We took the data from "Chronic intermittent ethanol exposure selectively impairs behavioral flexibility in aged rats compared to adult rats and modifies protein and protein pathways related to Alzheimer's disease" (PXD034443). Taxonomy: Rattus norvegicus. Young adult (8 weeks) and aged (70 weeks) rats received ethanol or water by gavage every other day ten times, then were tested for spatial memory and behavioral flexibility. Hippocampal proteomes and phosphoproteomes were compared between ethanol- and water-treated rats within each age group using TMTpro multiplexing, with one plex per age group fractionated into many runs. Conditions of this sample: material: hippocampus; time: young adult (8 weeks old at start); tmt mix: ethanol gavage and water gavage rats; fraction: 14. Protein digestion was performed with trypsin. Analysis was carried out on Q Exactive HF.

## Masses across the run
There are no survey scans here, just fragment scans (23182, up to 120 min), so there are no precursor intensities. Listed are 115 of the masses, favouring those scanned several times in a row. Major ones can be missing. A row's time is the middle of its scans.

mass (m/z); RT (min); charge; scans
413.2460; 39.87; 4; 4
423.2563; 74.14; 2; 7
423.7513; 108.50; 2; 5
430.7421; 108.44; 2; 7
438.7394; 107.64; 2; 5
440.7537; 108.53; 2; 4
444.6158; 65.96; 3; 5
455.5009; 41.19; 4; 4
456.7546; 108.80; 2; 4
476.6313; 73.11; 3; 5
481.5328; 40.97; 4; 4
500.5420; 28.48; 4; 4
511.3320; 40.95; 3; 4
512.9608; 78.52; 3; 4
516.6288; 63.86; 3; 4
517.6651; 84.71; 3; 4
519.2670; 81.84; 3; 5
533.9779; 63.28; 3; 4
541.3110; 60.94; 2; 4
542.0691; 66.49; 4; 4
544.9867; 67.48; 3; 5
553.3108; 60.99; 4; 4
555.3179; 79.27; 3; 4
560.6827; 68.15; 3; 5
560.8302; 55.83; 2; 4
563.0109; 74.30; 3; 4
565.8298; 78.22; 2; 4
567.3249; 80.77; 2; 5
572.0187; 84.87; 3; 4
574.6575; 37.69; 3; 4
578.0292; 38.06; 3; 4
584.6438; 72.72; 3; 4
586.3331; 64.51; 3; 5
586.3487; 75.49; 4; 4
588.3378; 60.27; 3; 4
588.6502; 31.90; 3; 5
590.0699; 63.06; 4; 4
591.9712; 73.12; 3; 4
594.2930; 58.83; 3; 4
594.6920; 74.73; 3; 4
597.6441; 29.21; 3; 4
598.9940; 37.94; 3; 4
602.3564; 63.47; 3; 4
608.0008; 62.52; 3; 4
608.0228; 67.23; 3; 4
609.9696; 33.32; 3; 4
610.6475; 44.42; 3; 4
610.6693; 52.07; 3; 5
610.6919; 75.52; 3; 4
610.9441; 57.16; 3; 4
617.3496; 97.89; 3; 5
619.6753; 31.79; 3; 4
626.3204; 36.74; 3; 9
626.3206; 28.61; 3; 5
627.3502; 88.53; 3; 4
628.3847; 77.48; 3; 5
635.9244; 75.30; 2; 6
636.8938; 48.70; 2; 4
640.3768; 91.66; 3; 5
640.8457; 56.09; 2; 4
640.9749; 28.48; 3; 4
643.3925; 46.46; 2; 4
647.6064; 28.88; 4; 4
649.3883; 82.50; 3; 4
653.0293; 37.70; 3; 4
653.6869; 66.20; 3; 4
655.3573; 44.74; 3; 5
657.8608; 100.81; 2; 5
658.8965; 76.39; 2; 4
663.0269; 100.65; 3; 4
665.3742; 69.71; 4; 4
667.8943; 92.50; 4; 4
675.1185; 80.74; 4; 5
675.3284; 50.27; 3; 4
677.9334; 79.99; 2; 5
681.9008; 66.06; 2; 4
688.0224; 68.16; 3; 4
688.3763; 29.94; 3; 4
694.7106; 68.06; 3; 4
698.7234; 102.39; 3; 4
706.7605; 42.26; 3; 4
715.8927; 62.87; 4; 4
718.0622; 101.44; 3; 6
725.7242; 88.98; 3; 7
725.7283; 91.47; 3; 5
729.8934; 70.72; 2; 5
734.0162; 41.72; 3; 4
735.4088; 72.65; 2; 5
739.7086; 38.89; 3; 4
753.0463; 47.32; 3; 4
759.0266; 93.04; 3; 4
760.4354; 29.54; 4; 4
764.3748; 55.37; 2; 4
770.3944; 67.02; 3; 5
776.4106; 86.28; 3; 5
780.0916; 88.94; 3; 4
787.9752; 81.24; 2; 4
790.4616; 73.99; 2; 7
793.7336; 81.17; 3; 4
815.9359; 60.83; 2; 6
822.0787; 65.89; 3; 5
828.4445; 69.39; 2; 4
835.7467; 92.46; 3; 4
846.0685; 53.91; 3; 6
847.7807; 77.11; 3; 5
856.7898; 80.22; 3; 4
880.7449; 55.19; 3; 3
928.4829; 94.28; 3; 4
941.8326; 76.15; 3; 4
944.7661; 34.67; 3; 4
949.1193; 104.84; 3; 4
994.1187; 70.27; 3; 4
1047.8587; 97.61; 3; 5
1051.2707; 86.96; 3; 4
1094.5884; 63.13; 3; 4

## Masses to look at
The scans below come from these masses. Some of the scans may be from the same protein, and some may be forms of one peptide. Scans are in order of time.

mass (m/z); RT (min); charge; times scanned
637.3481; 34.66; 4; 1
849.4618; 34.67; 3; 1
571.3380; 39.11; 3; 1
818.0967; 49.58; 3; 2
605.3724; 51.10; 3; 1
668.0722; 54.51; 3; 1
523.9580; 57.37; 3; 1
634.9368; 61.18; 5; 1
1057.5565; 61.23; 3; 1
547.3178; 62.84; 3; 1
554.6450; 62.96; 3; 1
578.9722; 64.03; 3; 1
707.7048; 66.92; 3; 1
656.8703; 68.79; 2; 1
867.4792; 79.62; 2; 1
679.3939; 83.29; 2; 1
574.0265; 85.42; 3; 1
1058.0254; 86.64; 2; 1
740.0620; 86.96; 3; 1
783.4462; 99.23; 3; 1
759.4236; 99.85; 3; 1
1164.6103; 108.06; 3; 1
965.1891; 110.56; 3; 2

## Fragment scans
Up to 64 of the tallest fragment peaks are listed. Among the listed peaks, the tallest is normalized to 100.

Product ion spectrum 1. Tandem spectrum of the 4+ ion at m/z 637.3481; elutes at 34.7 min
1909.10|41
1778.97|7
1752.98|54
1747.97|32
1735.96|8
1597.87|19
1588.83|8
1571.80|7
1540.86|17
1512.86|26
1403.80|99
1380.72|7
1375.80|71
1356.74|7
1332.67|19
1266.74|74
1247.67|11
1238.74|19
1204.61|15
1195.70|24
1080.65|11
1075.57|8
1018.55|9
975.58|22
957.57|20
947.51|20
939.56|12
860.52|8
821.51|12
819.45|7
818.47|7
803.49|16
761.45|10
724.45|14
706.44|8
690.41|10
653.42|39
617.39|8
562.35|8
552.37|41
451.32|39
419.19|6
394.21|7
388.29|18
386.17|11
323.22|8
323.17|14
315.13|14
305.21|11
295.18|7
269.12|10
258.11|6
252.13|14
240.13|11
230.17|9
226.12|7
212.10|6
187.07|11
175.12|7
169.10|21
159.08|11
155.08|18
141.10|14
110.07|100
Call: DAQAEK[TMTpro]QEQPAAPGPATTK[TMTpro] - 0.99
Annotated peaks: 159.08 = a2 | 187.07 = b2 | 226.12 = int(APG) | 240.13 = int(PAA) | 252.13 = int(PGP) | 305.21 = whole tag | 315.13 = b3 | 323.17 = int(APGP) | 386.17 = b4 | 394.21 = int(PAAPG) | 451.32 = y1 | 552.37 = y2 | 653.42 = y3 | 690.41 = int(EK[TMTpro]Q) | 706.44 = y4-H2O | 724.45 = y4 | 761.45 = int(QAEK[TMTpro]) | 803.49 = y5-H2O | 818.47 = int(K[TMTpro]QEQ) | 819.45 = int(EK[TMTpro]QE) | 821.51 = y5 | 860.52 = y6-H2O | 947.51 = b6 | 957.57 = y7-H2O | 975.58 = y7 | 1075.57 = b7 | 1204.61 = b8 | 1332.67 = b9 | 1571.80 = b12

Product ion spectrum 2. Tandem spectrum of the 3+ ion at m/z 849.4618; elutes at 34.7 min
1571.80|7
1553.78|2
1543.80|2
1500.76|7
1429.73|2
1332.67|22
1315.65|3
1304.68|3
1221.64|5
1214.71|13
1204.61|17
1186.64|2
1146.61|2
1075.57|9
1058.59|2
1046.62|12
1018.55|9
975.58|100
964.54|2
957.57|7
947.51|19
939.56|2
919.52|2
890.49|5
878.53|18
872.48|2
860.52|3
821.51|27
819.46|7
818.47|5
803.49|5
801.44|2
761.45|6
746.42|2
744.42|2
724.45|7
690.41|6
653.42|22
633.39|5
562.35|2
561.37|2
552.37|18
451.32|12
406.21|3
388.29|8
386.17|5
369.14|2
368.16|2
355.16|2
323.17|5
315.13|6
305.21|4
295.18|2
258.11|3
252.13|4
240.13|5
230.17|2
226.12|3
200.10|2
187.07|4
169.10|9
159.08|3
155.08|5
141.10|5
Same neutral mass as scan 1, in a different charge state and at about the same time. Recurring here: scan 1's b9, b12, y1, y2, y3, y4, y5 and y7.
Call: DAQAEK[TMTpro]QEQPAAPGPATTK[TMTpro] - 0.98
Annotated peaks: 141.10 = int(PA-CO) | 155.08 = int(PG) | 159.08 = a2 | 169.10 = int(PA) | 187.07 = b2 | 200.10 = int(AQ) | 226.12 = int(QP) | 240.13 = int(PAA) | 252.13 = int(PGP) | 258.11 = int(QE) | 305.21 = whole tag | 315.13 = b3 | 323.17 = int(APGP) | 355.16 = int(EQP) | 368.16 = b4-H2O | 369.14 = b4-NH3 | 386.17 = b4 | 451.32 = y1 | 552.37 = y2 | 561.37 = int(K[TMTpro]Q) | 562.35 = int(EK[TMTpro]) | 633.39 = int(AEK[TMTpro]) | 653.42 = y3 | 690.41 = int(EK[TMTpro]Q) | 724.45 = y4 | 761.45 = int(QAEK[TMTpro]) | 803.49 = y5-H2O | 818.47 = int(K[TMTpro]QEQ) | 819.46 = int(EK[TMTpro]QE) | 821.51 = y5 | 860.52 = y6-H2O | 878.53 = y6 | 919.52 = a6 | 947.51 = b6 | 957.57 = y7-H2O | 975.58 = y7 | 1046.62 = y8 | 1075.57 = b7 | 1204.61 = b8 | 1214.71 = y10 | 1304.68 = a9 | 1315.65 = b9-NH3 | 1332.67 = b9 | 1429.73 = b10 | 1500.76 = b11 | 1543.80 = a12 | 1553.78 = b12-H2O | 1571.80 = b12

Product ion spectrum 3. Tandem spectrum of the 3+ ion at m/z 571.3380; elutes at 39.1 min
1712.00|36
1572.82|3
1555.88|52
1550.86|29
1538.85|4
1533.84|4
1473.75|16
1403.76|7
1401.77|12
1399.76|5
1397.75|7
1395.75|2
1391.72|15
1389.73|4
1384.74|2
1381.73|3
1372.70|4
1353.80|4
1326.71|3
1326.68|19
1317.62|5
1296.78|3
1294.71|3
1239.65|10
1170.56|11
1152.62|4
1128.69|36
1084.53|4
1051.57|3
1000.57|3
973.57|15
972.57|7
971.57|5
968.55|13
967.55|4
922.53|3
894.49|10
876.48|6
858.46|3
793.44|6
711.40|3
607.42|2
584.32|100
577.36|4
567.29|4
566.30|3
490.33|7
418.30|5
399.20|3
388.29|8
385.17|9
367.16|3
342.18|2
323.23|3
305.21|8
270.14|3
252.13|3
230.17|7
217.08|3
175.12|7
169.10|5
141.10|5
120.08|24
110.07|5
Call: [TMTpro]-LYK[TMTpro]DPAGPSR - 0.99
Annotated peaks: 175.12 = y1 | 305.21 = whole tag | 342.18 = y3-NH3 | 399.20 = y4-NH3 | 418.30 = b1 | 566.30 = y6-H2O | 567.29 = y6-NH3 | 584.32 = y6 | 711.40 = int(YK[TMTpro]D) | 1128.69 = b4 | 1294.71 = y9 | 1296.78 = b6 | 1353.80 = b7 | 1712.00 = p

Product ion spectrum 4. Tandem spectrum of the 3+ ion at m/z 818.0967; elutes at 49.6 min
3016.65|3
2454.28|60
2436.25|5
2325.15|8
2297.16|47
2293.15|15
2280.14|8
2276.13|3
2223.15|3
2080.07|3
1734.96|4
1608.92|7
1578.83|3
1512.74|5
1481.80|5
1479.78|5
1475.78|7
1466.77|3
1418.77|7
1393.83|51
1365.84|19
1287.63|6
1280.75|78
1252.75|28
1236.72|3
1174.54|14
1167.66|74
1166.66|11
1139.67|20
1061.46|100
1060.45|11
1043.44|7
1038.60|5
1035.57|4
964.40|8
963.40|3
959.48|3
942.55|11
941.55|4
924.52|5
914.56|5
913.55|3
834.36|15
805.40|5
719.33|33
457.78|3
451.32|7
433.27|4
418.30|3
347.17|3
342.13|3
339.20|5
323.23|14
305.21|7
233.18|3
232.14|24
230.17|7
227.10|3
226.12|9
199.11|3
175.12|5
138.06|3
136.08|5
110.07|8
Call: [TMTpro]-RPQPSAPQLLPEDGSVEDGR - 0.90
Annotated peaks: 175.12 = y1 | 232.14 = y2 | 305.21 = whole tag | 347.17 = y3 | 719.33 = y7 | 834.36 = y8 | 913.55 = a6 | 924.52 = b6-NH3 | 941.55 = b6 | 963.40 = y9 | 1038.60 = b7 | 1060.45 = y10 | 1166.66 = b8

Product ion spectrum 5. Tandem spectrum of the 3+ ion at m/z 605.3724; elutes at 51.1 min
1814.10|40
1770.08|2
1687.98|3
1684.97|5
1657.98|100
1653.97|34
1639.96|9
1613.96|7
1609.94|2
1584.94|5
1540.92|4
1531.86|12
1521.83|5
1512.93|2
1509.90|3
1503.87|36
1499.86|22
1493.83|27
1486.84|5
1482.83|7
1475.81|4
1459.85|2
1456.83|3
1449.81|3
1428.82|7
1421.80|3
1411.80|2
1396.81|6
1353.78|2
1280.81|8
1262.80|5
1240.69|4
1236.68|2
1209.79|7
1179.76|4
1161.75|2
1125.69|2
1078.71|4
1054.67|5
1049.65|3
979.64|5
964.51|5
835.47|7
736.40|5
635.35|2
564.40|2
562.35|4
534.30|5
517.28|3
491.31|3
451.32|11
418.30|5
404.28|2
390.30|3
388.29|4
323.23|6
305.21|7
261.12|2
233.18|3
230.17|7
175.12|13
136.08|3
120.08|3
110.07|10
Call: [TMTpro]-IK[TMTpro]EVTTPYVR - 0.99
Annotated peaks: 136.08 = imm. Y | 175.12 = y1 | 305.21 = whole tag | 390.30 = a1 | 418.30 = b1 | 517.28 = y4-NH3 | 534.30 = y4 | 635.35 = y5 | 736.40 = y6 | 835.47 = y7 | 964.51 = y8 | 979.64 = b3 | 1078.71 = b4 | 1161.75 = b5-H2O | 1179.76 = b5 | 1262.80 = b6-H2O | 1280.81 = b6 | 1396.81 = y9 | 1512.93 = a8 | 1540.92 = b8 | 1814.10 = p

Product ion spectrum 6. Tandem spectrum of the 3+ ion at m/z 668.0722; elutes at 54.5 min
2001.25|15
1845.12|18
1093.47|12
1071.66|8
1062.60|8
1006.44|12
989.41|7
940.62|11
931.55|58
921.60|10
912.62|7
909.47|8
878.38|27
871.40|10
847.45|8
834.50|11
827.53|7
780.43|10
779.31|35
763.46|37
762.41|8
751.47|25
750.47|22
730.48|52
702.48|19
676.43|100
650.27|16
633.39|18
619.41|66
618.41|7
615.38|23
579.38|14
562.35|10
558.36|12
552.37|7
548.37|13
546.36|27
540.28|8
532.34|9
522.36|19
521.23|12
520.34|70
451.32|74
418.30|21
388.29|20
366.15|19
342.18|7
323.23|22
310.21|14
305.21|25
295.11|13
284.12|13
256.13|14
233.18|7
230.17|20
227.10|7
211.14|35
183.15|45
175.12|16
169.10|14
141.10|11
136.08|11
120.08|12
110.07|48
Call: SK[TMTpro]PIPIMPASPQK[TMTpro] - 0.99
Annotated peaks: 256.13 = int(PAS) | 305.21 = whole tag | 342.18 = int(PIM) | 451.32 = y1 | 520.34 = b2 | 562.35 = y2-NH3 | 579.38 = y2 | 676.43 = y3 | 702.48 = a4 | 730.48 = b4 | 763.46 = y4 | 827.53 = b5 | 834.50 = y5 | 912.62 = a6 | 931.55 = y6 | 940.62 = b6 | 1062.60 = y7 | 1071.66 = b7

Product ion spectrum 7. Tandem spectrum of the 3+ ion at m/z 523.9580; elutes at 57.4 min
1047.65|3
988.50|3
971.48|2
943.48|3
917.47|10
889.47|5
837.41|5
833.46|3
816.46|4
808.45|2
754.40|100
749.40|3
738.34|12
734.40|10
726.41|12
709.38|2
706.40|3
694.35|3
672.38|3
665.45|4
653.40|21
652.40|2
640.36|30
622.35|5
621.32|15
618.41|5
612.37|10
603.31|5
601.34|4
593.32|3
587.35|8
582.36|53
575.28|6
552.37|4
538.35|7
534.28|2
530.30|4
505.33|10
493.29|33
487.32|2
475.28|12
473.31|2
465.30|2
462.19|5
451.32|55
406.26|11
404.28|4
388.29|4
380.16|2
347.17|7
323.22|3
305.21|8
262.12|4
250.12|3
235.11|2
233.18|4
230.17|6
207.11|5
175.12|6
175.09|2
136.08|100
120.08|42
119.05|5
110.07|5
Call: [TMTpro]-TSFNYAMK[TMTpro] - 0.99
Annotated peaks: 120.08 = imm. F | 136.08 = imm. Y | 207.11 = int(SF-CO) | 235.11 = int(SF) | 262.12 = int(FN) | 305.21 = whole tag | 406.26 = b1 | 451.32 = y1 | 465.30 = a2 | 475.28 = b2-H2O | 493.29 = b2 | 582.36 = y2 | 612.37 = a3 | 622.35 = b3-H2O | 640.36 = b3 | 653.40 = y3 | 726.41 = a4 | 754.40 = b4 | 816.46 = y4 | 889.47 = a5 | 917.47 = b5 | 971.48 = b6-NH3 | 988.50 = b6

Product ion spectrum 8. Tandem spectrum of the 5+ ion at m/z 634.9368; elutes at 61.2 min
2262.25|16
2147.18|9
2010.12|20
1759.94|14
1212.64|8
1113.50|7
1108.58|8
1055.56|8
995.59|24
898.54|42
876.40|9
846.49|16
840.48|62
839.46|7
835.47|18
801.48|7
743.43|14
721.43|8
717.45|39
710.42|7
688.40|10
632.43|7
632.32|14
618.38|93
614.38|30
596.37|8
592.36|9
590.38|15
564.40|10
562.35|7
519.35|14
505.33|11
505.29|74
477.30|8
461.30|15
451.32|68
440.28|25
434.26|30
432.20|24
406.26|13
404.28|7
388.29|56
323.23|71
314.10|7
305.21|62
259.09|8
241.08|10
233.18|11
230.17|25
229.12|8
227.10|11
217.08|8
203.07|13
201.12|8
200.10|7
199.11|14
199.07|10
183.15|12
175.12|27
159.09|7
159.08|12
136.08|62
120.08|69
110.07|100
Call: [TMTpro]-EAIVESDSEEENYK[TMTpro]VPEYK[TMTpro] - 0.99
Annotated peaks: 136.08 = imm. Y | 305.21 = whole tag | 406.26 = a1 | 434.26 = b1 | 451.32 = y1 | 477.30 = a2 | 505.29 = b2 | 590.38 = a3 | 596.37 = y2-H2O | 614.38 = y2 | 618.38 = b3 | 710.42 = int(NYK[TMTpro]) | 717.45 = b4 | 743.43 = y3 | 839.46 = int(ENYK[TMTpro]) | 840.48 = y4 | 846.49 = b5

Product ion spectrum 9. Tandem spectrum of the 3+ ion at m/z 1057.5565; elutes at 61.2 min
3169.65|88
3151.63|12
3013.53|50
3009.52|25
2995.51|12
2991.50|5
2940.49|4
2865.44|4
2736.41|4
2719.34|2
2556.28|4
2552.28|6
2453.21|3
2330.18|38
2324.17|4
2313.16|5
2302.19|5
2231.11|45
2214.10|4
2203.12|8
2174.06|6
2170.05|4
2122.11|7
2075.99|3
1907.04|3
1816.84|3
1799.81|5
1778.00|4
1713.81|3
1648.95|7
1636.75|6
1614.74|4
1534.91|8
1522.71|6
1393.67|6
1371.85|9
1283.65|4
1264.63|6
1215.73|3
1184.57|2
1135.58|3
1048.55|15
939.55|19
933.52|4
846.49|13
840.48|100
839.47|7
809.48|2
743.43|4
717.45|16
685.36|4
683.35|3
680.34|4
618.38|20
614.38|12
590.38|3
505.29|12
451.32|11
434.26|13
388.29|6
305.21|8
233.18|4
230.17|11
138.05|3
Same neutral mass as scan 8, at another charge and at about the same time. The peaks in common include scan 8's b2, b3, b4, b5, y1, y2, y3 and y4.
Call: [TMTpro]-EAIVESDSEEENYK[TMTpro]VPEYK[TMTpro] - 0.99
Annotated peaks: 305.21 = whole tag | 434.26 = b1 | 451.32 = y1 | 505.29 = b2 | 590.38 = a3 | 614.38 = y2 | 618.38 = b3 | 717.45 = b4 | 743.43 = y3 | 809.48 = int(NYK[TMTpro]V) | 840.48 = y4 | 846.49 = b5 | 933.52 = b6 | 939.55 = y5 | 1048.55 = b7 | 1135.58 = b8 | 1264.63 = b9 | 1371.85 = y6 | 1393.67 = b10 | 1522.71 = b11 | 1534.91 = y7 | 1636.75 = b12 | 1648.95 = y8 | 1778.00 = y9 | 1799.81 = b13 | 1907.04 = y10 | 2214.10 = b14-H2O | 2313.16 = b15-H2O

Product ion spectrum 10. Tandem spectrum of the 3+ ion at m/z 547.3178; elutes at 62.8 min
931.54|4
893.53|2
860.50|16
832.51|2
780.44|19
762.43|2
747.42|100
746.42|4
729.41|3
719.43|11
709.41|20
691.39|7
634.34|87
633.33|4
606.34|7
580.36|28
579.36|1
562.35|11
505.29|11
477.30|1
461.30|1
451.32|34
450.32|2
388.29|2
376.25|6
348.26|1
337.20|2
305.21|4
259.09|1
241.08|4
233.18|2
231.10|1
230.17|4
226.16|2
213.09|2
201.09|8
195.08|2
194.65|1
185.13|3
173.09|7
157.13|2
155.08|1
Call: [TMTpro]-AEELLAEEK[TMTpro] - 0.99
Annotated peaks: 157.13 = int(LA-CO) | 173.09 = int(AE-CO) | 185.13 = int(LA) | 201.09 = int(AE) | 226.16 = y1++ | 231.10 = int(EE-CO) | 241.08 = int(EE-H2O) | 259.09 = int(EE) | 305.21 = whole tag | 348.26 = a1 | 376.25 = b1 | 451.32 = y1 | 477.30 = a2 | 505.29 = b2 | 562.35 = y2-H2O | 580.36 = y2 | 606.34 = a3 | 634.34 = b3 | 691.39 = y3-H2O | 709.41 = y3 | 719.43 = a4 | 729.41 = b4-H2O | 747.42 = b4 | 762.43 = y4-H2O | 780.44 = y4 | 832.51 = a5 | 860.50 = b5 | 893.53 = y5 | 931.54 = b6

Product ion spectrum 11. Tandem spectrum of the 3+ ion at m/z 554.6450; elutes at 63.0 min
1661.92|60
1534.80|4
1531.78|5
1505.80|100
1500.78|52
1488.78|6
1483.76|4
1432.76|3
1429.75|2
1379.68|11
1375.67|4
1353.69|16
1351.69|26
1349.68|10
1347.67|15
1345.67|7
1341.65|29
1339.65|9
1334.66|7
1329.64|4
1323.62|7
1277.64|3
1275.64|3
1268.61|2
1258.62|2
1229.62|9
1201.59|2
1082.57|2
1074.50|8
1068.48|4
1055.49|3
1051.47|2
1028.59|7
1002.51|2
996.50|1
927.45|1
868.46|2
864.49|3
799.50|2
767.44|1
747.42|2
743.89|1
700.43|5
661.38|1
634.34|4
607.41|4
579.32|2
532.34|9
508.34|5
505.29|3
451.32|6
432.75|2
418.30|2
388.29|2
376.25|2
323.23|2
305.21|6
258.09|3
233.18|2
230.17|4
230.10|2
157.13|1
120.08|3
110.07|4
Call: [TMTpro]-AEELLAEEK[TMTpro] + a sodium ion in place of a proton (+21.982 Da) (site open) - 0.40
Annotated peaks: 305.21 = whole tag | 376.25 = b1 | 451.32 = y1 | 505.29 = b2 | 579.32 = y7++ | 634.34 = b3 | 747.42 = b4 | 1028.59 = y6 | 1082.57 = b7 | 1661.92 = p

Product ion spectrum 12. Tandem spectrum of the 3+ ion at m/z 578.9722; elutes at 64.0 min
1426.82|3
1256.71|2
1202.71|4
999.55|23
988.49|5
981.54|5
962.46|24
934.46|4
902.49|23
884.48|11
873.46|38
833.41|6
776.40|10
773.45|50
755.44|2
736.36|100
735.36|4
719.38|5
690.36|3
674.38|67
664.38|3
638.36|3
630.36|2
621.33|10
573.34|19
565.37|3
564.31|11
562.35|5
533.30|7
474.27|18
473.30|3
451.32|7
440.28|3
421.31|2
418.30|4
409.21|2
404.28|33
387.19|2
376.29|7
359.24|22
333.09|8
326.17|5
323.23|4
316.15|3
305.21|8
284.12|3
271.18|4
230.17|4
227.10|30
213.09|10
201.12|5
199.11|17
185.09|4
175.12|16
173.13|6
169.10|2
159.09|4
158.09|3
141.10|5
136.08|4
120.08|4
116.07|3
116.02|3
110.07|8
Call: [TMTpro]-VC[Carbamidomethyl]GDPEVTVDALR - 0.99
Annotated peaks: 158.09 = y1-NH3 | 173.13 = int(VT-CO) | 175.12 = y1 | 185.09 = int(DP-CO) | 199.11 = int(PE-CO) | 201.12 = int(VT) | 213.09 = int(DP) | 227.10 = int(PE) | 271.18 = y2-NH3 | 305.21 = whole tag | 316.15 = int(TVD) | 326.17 = int(PEV) | 333.09 = int(C[Carbamidomethyl]GD) | 359.24 = y3 | 376.29 = a1 | 387.19 = int(TVDA) | 404.28 = b1 | 474.27 = y4 | 564.31 = b2 | 573.34 = y5 | 621.33 = b3 | 674.38 = y6 | 736.36 = b4 | 755.44 = y7-H2O | 773.45 = y7 | 833.41 = b5 | 884.48 = y8-H2O | 902.49 = y8 | 934.46 = a6 | 962.46 = b6 | 981.54 = y9-H2O | 999.55 = y9

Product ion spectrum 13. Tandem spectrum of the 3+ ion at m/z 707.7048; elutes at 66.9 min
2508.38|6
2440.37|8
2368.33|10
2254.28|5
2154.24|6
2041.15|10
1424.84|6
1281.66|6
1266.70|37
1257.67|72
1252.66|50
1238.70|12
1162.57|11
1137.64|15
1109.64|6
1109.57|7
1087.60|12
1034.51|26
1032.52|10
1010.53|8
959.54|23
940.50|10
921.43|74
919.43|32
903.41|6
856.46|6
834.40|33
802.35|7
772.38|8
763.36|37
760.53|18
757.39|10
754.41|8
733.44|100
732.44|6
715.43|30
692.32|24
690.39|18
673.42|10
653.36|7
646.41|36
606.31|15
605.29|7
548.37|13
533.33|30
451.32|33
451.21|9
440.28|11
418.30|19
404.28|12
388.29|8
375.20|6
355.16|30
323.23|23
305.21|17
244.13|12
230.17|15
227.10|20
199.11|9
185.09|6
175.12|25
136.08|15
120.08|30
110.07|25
Call: [TMTpro]-VEISPEQLSAASTEAER - 0.99
Annotated peaks: 175.12 = y1 | 185.09 = int(SP) | 199.11 = int(PE-CO) | 227.10 = int(PE) | 305.21 = whole tag | 355.16 = int(PEQ) | 375.20 = y3 | 404.28 = b1 | 533.33 = b2 | 605.29 = y5 | 646.41 = b3 | 692.32 = y6 | 715.43 = b4-H2O | 733.44 = b4 | 763.36 = y7 | 834.40 = y8 | 903.41 = y9-H2O | 921.43 = y9 | 959.54 = b6 | 1034.51 = y10 | 1087.60 = b7 | 1162.57 = y11

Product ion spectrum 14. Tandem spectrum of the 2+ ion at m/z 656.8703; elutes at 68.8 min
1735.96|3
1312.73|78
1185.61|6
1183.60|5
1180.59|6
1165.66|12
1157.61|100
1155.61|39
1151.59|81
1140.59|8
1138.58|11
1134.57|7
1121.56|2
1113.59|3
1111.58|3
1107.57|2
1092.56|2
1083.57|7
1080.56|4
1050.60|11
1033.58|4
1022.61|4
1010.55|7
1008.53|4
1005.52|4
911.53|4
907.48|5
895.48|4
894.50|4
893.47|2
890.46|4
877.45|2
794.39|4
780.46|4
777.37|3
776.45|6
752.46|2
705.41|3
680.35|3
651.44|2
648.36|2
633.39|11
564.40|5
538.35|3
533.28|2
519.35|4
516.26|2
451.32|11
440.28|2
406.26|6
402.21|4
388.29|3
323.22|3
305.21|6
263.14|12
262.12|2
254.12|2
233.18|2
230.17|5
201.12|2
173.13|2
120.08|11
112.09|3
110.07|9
Call: [TMTpro]-TLNFNRPF - 0.99
Annotated peaks: 112.09 = imm. R-NH3 | 120.08 = imm. F | 263.14 = y2 | 305.21 = whole tag | 402.21 = y3-NH3 | 406.26 = b1 | 516.26 = y4-NH3 | 519.35 = b2 | 533.28 = y4 | 633.39 = b3 | 648.36 = p-NH3++ | 680.35 = y5 | 752.46 = a4 | 777.37 = y6-NH3 | 780.46 = b4 | 794.39 = y6 | 894.50 = b5 | 907.48 = y7 | 1022.61 = a6 | 1033.58 = b6-NH3 | 1050.60 = b6 | 1312.73 = p

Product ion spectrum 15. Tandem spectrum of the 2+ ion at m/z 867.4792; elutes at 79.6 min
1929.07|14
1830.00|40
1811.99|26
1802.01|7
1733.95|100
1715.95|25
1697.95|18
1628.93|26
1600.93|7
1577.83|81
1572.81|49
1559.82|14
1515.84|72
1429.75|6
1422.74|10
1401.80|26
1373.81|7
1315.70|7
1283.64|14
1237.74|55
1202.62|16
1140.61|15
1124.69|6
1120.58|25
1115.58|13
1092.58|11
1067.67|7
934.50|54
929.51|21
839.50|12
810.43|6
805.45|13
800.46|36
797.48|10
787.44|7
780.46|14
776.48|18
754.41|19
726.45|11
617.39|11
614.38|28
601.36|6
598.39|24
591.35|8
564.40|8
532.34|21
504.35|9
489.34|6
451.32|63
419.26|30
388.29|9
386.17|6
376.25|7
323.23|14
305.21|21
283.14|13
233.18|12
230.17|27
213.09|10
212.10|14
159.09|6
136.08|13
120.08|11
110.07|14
Call: [TMTpro]-NLSWEWYK[TMTpro] - 0.99
Annotated peaks: 136.08 = imm. Y | 159.09 = imm. W | 305.21 = whole tag | 419.26 = b1 | 451.32 = y1 | 504.35 = a2 | 532.34 = b2 | 601.36 = b3-H2O | 614.38 = y2 | 787.44 = b4-H2O | 800.46 = y3 | 805.45 = b4 | 929.51 = y4 | 934.50 = b5 | 1092.58 = a6 | 1115.58 = y5 | 1120.58 = b6 | 1202.62 = y6 | 1283.64 = b7 | 1315.70 = y7 | 1733.95 = p

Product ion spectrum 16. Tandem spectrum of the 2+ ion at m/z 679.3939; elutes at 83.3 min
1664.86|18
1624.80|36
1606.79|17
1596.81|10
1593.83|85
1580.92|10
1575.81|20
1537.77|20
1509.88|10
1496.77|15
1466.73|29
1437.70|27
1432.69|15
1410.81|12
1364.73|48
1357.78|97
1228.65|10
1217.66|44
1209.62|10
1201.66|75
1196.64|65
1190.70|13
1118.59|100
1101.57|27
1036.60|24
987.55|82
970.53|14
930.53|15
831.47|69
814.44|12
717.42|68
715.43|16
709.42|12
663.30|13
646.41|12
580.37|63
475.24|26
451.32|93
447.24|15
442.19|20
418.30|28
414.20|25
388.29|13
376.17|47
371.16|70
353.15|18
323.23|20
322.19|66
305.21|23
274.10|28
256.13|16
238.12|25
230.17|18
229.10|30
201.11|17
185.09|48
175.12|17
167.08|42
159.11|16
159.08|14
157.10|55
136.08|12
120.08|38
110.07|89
Call: [TMTpro]-IYQVLDFR - 0.40
Annotated peaks: 120.08 = imm. F | 136.08 = imm. Y | 175.12 = y1 | 305.21 = whole tag | 322.19 = y2 | 418.30 = b1 | 709.42 = b3 | 1036.60 = b6 | 1357.78 = p

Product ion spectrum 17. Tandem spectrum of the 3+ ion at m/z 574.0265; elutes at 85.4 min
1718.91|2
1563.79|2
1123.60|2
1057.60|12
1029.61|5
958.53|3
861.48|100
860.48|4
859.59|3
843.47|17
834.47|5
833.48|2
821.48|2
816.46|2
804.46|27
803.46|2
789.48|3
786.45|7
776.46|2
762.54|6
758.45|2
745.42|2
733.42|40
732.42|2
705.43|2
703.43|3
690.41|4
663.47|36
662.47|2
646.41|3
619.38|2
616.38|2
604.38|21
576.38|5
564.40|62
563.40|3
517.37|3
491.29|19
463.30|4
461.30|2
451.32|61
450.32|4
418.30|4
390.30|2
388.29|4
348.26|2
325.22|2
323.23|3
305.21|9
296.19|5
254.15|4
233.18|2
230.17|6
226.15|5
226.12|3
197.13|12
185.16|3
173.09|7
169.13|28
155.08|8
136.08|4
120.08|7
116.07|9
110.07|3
Call: [TMTpro]-WIEAGPVVLK[TMTpro] - 0.99
Annotated peaks: 155.08 = int(GP) | 169.13 = int(PV-CO) | 197.13 = int(PV) | 226.12 = int(AGP) | 254.15 = int(GPV) | 305.21 = whole tag | 451.32 = y1 | 463.30 = a1 | 491.29 = b1 | 564.40 = y2 | 576.38 = a2 | 604.38 = b2 | 663.47 = y3 | 705.43 = a3 | 733.42 = b3 | 762.54 = y4 | 776.46 = a4 | 786.45 = b4-H2O | 804.46 = b4 | 833.48 = a5 | 843.47 = b5-H2O | 859.59 = y5 | 861.48 = b5 | 958.53 = b6 | 1029.61 = a7 | 1057.60 = b7

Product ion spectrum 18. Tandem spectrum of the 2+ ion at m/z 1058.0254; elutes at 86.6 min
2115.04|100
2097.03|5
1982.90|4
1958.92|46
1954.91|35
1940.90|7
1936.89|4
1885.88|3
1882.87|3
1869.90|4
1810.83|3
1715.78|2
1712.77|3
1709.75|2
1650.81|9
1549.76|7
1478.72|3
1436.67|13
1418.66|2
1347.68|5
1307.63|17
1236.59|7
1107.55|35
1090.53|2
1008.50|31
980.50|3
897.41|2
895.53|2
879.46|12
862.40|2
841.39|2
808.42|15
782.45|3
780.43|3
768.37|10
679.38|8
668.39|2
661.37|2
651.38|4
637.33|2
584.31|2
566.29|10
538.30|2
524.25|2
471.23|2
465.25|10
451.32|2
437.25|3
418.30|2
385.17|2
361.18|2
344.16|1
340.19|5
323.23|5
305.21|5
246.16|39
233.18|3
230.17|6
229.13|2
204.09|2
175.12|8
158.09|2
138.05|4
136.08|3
Call: [TMTpro]-C[Carbamidomethyl]TIEAEPLEMIYDAR - 0.99
Annotated peaks: 136.08 = imm. Y | 158.09 = y1-NH3 | 175.12 = y1 | 229.13 = y2-NH3 | 246.16 = y2 | 305.21 = whole tag | 340.19 = int(EPL) | 344.16 = y3-NH3 | 361.18 = y3 | 437.25 = a1 | 465.25 = b1 | 471.23 = int(PLEM) | 524.25 = y4 | 538.30 = a2 | 566.29 = b2 | 584.31 = int(PLEMI) | 637.33 = y5 | 651.38 = a3 | 661.37 = b3-H2O | 679.38 = b3 | 768.37 = y6 | 780.43 = a4 | 808.42 = b4 | 879.46 = b5 | 897.41 = y7 | 980.50 = a6 | 1008.50 = b6 | 1090.53 = y9-NH3 | 1107.55 = y9 | 1236.59 = y10 | 1307.63 = y11 | 1347.68 = b9 | 1418.66 = y12-H2O | 1436.67 = y12 | 1478.72 = b10 | 1549.76 = y13 | 1650.81 = y14 | 1869.90 = b13 | 2115.04 = p

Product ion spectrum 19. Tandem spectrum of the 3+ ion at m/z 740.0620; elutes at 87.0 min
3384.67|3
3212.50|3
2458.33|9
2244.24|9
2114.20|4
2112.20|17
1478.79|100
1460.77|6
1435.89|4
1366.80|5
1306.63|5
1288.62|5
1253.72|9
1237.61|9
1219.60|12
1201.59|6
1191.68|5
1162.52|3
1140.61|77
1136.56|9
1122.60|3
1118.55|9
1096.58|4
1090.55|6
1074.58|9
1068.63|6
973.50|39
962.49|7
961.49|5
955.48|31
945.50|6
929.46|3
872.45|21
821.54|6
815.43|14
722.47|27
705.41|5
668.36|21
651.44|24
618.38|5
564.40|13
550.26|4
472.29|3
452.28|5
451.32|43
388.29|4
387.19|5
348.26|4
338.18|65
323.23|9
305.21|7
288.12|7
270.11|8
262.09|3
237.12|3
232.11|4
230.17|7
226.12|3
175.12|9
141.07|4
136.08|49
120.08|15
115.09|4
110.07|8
Call: [TMTpro]-FTDFGTYTC[Carbamidomethyl]VASLK[TMTpro] - 0.99
Annotated peaks: 120.08 = imm. F | 136.08 = imm. Y | 262.09 = int(TC[Carbamidomethyl]) | 305.21 = whole tag | 451.32 = y1 | 452.28 = b1 | 564.40 = y2 | 651.44 = y3 | 668.36 = b3 | 722.47 = y4 | 815.43 = b4 | 821.54 = y5 | 872.45 = b5 | 945.50 = a6 | 955.48 = b6-H2O | 973.50 = b6 | 1118.55 = b7-H2O | 1136.56 = b7 | 1219.60 = b8-H2O | 1237.61 = b8

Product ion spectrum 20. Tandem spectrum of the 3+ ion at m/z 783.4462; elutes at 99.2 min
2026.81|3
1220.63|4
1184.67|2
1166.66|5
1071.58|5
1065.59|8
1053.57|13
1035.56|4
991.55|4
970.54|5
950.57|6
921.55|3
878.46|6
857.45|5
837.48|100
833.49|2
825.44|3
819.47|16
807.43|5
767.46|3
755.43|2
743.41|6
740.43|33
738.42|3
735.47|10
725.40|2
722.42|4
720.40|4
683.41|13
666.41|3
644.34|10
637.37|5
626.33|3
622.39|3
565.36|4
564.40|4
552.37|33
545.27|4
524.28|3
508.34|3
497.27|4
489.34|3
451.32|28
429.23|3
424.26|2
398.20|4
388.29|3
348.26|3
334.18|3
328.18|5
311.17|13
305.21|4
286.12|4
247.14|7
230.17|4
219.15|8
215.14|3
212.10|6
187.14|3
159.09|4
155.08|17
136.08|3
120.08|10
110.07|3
Call: VFSPNVVNLTLVDLPGMTK[TMTpro] - 0.99
Annotated peaks: 120.08 = imm. F | 155.08 = int(PG) | 187.14 = int(LT-CO) | 212.10 = int(PN) | 215.14 = int(LT) | 219.15 = a2 | 247.14 = b2 | 286.12 = int(PGM) | 305.21 = whole tag | 311.17 = int(PNV) | 328.18 = int(LVD) | 334.18 = b3 | 398.20 = int(SPNV) | 429.23 = int(TLVD) | 451.32 = y1 | 524.28 = int(PNVVN) | 545.27 = b5 | 552.37 = y2 | 626.33 = b6-H2O | 637.37 = int(PNVVNL) | 644.34 = b6 | 683.41 = y3 | 722.42 = y4-H2O | 725.40 = b7-H2O | 740.43 = y4 | 743.41 = b7 | 819.47 = y5-H2O | 837.48 = y5 | 857.45 = b8 | 950.57 = y6 | 970.54 = b9 | 1053.57 = b10-H2O | 1065.59 = y7 | 1071.58 = b10 | 1166.66 = b11-H2O | 1184.67 = b11

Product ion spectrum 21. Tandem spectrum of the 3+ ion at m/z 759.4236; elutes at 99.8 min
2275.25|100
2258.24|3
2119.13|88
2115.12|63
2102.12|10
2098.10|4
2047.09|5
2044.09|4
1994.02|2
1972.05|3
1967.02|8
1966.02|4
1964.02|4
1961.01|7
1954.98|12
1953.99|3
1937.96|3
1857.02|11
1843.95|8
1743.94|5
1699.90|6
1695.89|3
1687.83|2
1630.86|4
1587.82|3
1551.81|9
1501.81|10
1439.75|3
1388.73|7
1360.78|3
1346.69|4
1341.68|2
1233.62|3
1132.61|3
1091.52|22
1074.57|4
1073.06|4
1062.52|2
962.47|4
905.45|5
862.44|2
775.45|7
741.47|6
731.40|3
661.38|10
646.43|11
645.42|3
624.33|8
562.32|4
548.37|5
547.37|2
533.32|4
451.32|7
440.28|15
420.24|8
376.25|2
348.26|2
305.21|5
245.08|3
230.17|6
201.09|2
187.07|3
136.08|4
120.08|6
Call: unidentified

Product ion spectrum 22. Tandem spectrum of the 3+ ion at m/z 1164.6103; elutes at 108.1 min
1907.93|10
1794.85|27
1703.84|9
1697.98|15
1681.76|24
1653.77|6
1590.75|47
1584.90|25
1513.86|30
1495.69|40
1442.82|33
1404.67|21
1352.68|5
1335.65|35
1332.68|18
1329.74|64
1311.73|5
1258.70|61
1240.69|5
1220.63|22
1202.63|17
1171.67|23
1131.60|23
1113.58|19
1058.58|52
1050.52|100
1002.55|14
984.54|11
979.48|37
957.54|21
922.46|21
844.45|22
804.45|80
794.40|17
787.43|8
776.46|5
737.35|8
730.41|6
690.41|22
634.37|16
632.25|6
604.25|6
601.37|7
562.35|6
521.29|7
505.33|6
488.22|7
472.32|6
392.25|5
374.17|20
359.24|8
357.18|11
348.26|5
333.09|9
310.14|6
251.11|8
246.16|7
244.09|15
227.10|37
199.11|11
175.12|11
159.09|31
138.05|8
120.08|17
Call: [TMTpro]-TDIC[Carbamidomethyl]QGALGDC[Carbamidomethyl]WLLAAIASLTLNEEILAR - 0.99
Annotated peaks: 159.09 = imm. W | 175.12 = y1 | 244.09 = int(NE) | 246.16 = y2 | 333.09 = int(GDC[Carbamidomethyl]) | 357.18 = int(LNE) | 359.24 = y3 | 472.32 = y4 | 521.29 = b2 | 601.37 = y5 | 634.37 = b3 | 730.41 = y6 | 794.40 = b4 | 844.45 = y7 | 922.46 = b5 | 957.54 = y8 | 979.48 = b6 | 1050.52 = b7 | 1058.58 = y9 | 1171.67 = y10 | 1220.63 = b9 | 1240.69 = y11-H2O | 1258.70 = y11 | 1311.73 = y12-H2O | 1329.74 = y12 | 1335.65 = b10 | 1442.82 = y13 | 1495.69 = b11 | 1513.86 = y14 | 1584.90 = y15 | 1653.77 = a12 | 1681.76 = b12 | 1697.98 = y16 | 1794.85 = b13 | 1907.93 = b14

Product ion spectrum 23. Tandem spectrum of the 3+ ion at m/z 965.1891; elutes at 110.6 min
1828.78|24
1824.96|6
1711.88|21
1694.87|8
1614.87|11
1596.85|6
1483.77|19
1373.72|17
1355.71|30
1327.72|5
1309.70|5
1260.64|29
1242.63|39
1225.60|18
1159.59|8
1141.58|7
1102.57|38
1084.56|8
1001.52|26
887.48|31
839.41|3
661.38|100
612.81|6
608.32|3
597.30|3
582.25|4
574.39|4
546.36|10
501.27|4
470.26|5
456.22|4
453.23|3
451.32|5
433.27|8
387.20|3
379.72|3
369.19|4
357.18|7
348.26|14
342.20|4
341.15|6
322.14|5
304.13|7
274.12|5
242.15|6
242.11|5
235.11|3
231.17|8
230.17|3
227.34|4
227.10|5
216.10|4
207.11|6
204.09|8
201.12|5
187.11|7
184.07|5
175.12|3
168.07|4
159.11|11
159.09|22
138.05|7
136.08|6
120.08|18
Call: [TMTpro]-QLDPENTGTIQLDLISWLSFSVL - 0.99
Annotated peaks: 120.08 = imm. F | 159.09 = imm. W | 159.11 = int(SV-CO) | 187.11 = int(SV) | 201.12 = int(IS) | 207.11 = int(SF-CO) | 216.10 = int(NT) | 227.10 = int(PE) | 231.17 = y2 | 235.11 = int(SF) | 242.15 = int(IQ) | 274.12 = int(SW) | 304.13 = int(SFS-H2O) | 322.14 = int(SFS) | 341.15 = int(PEN) | 342.20 = int(LDL) | 357.18 = int(QLD) | 369.19 = int(ISW-H2O) | 387.20 = int(ISW) | 433.27 = b1 | 470.26 = int(IQLD) | 546.36 = b2 | 661.38 = b3 | 887.48 = b5 | 1001.52 = b6 | 1084.56 = b7-H2O | 1102.57 = b7 | 1141.58 = b8-H2O | 1159.59 = b8 | 1242.63 = b9-H2O | 1260.64 = b9 | 1355.71 = b10-H2O | 1373.72 = b10 | 1483.77 = b11-H2O | 1596.85 = b12-H2O | 1614.87 = b12 | 1711.88 = b13-H2O | 1824.96 = b14-H2O

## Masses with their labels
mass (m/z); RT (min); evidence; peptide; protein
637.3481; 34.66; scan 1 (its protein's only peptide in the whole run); DAQAEK[TMTpro]QEQPAAPGPATTK[TMTpro]; Cend1 (rests on one peptide)
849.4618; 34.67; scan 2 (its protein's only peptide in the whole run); DAQAEK[TMTpro]QEQPAAPGPATTK[TMTpro]; Cend1 (rests on one peptide)
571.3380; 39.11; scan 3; [TMTpro]-LYK[TMTpro]DPAGPSR; Hectd3
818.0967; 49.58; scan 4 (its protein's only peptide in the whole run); [TMTpro]-RPQPSAPQLLPEDGSVEDGR; Slc19a1 (rests on one peptide)
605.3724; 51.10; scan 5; [TMTpro]-IK[TMTpro]EVTTPYVR; Serpina3l (or a close relative)
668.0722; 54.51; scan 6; SK[TMTpro]PIPIMPASPQK[TMTpro]; Dnm1l
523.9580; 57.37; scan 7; [TMTpro]-TSFNYAMK[TMTpro]; Nqo1
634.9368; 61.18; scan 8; [TMTpro]-EAIVESDSEEENYK[TMTpro]VPEYK[TMTpro]; Vps13a
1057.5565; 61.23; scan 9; [TMTpro]-EAIVESDSEEENYK[TMTpro]VPEYK[TMTpro]; Vps13a
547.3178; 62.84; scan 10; [TMTpro]-AEELLAEEK[TMTpro]; Dnm1l
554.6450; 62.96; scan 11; [TMTpro]-AEELLAEEK[TMTpro], carrying a sodium ion in place of a proton (+21.982 Da) at an undetermined site (only a guess); Dnm1l, if the peptide is right
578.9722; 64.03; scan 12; [TMTpro]-VC[Carbamidomethyl]GDPEVTVDALR; Hectd3
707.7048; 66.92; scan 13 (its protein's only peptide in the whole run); [TMTpro]-VEISPEQLSAASTEAER; Brcc3 (rests on one peptide)
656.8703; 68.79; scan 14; [TMTpro]-TLNFNRPF; Serpina3l
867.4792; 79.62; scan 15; [TMTpro]-NLSWEWYK[TMTpro]; Vps13a
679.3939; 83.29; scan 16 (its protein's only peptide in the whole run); [TMTpro]-IYQVLDFR (only a guess); Gtf3c5, if the peptide is right (rests on one peptide)
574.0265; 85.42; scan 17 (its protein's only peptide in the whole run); [TMTpro]-WIEAGPVVLK[TMTpro]; Ptk7 (rests on one peptide)
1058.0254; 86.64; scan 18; [TMTpro]-C[Carbamidomethyl]TIEAEPLEMIYDAR; Vps13a
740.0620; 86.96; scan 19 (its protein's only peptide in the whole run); [TMTpro]-FTDFGTYTC[Carbamidomethyl]VASLK[TMTpro]; Mdga2 (rests on one peptide)
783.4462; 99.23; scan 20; VFSPNVVNLTLVDLPGMTK[TMTpro]; Dnm1l
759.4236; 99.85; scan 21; unlabelled; -
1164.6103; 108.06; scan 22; [TMTpro]-TDIC[Carbamidomethyl]QGALGDC[Carbamidomethyl]WLLAAIASLTLNEEILAR; Capn2
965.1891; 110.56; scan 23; [TMTpro]-QLDPENTGTIQLDLISWLSFSVL; Capn2

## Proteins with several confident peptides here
- Scans 3 and 12: 2 peptides of E3 ubiquitin-protein ligase HECTD3 (Hectd3, F1LVZ9). These scans cover residues 51-60 and 743-755 of its 861 residues.
- Scans 5 and 14: 2 peptides of Serine protease inhibitor A3L (Serpina3l, P05544). These scans cover residues 242-251 and 384-391 of its 413 residues. 1 of the peptides could also come from a close relative.
- Scans 6, 10 and 20: 3 peptides of Dynamin-1-like protein (Dnm1l, O35303). These scans cover residues 147-165 and 617-638 of its 755 residues. Scan 11 may belong here too.
- Scans 8, 9, 15 and 18: 3 peptides of Vacuolar protein sorting 13 homolog A (Vps13a, A0A8I6A4A2). These scans cover residues 580-594, 1294-1301 and 1805-1823 of its 3167 residues.
- Scans 22 and 23: 2 peptides of Calpain-2 catalytic subunit (Capn2, Q07009). These scans cover residues 95-123 and 678-700 of its 700 residues.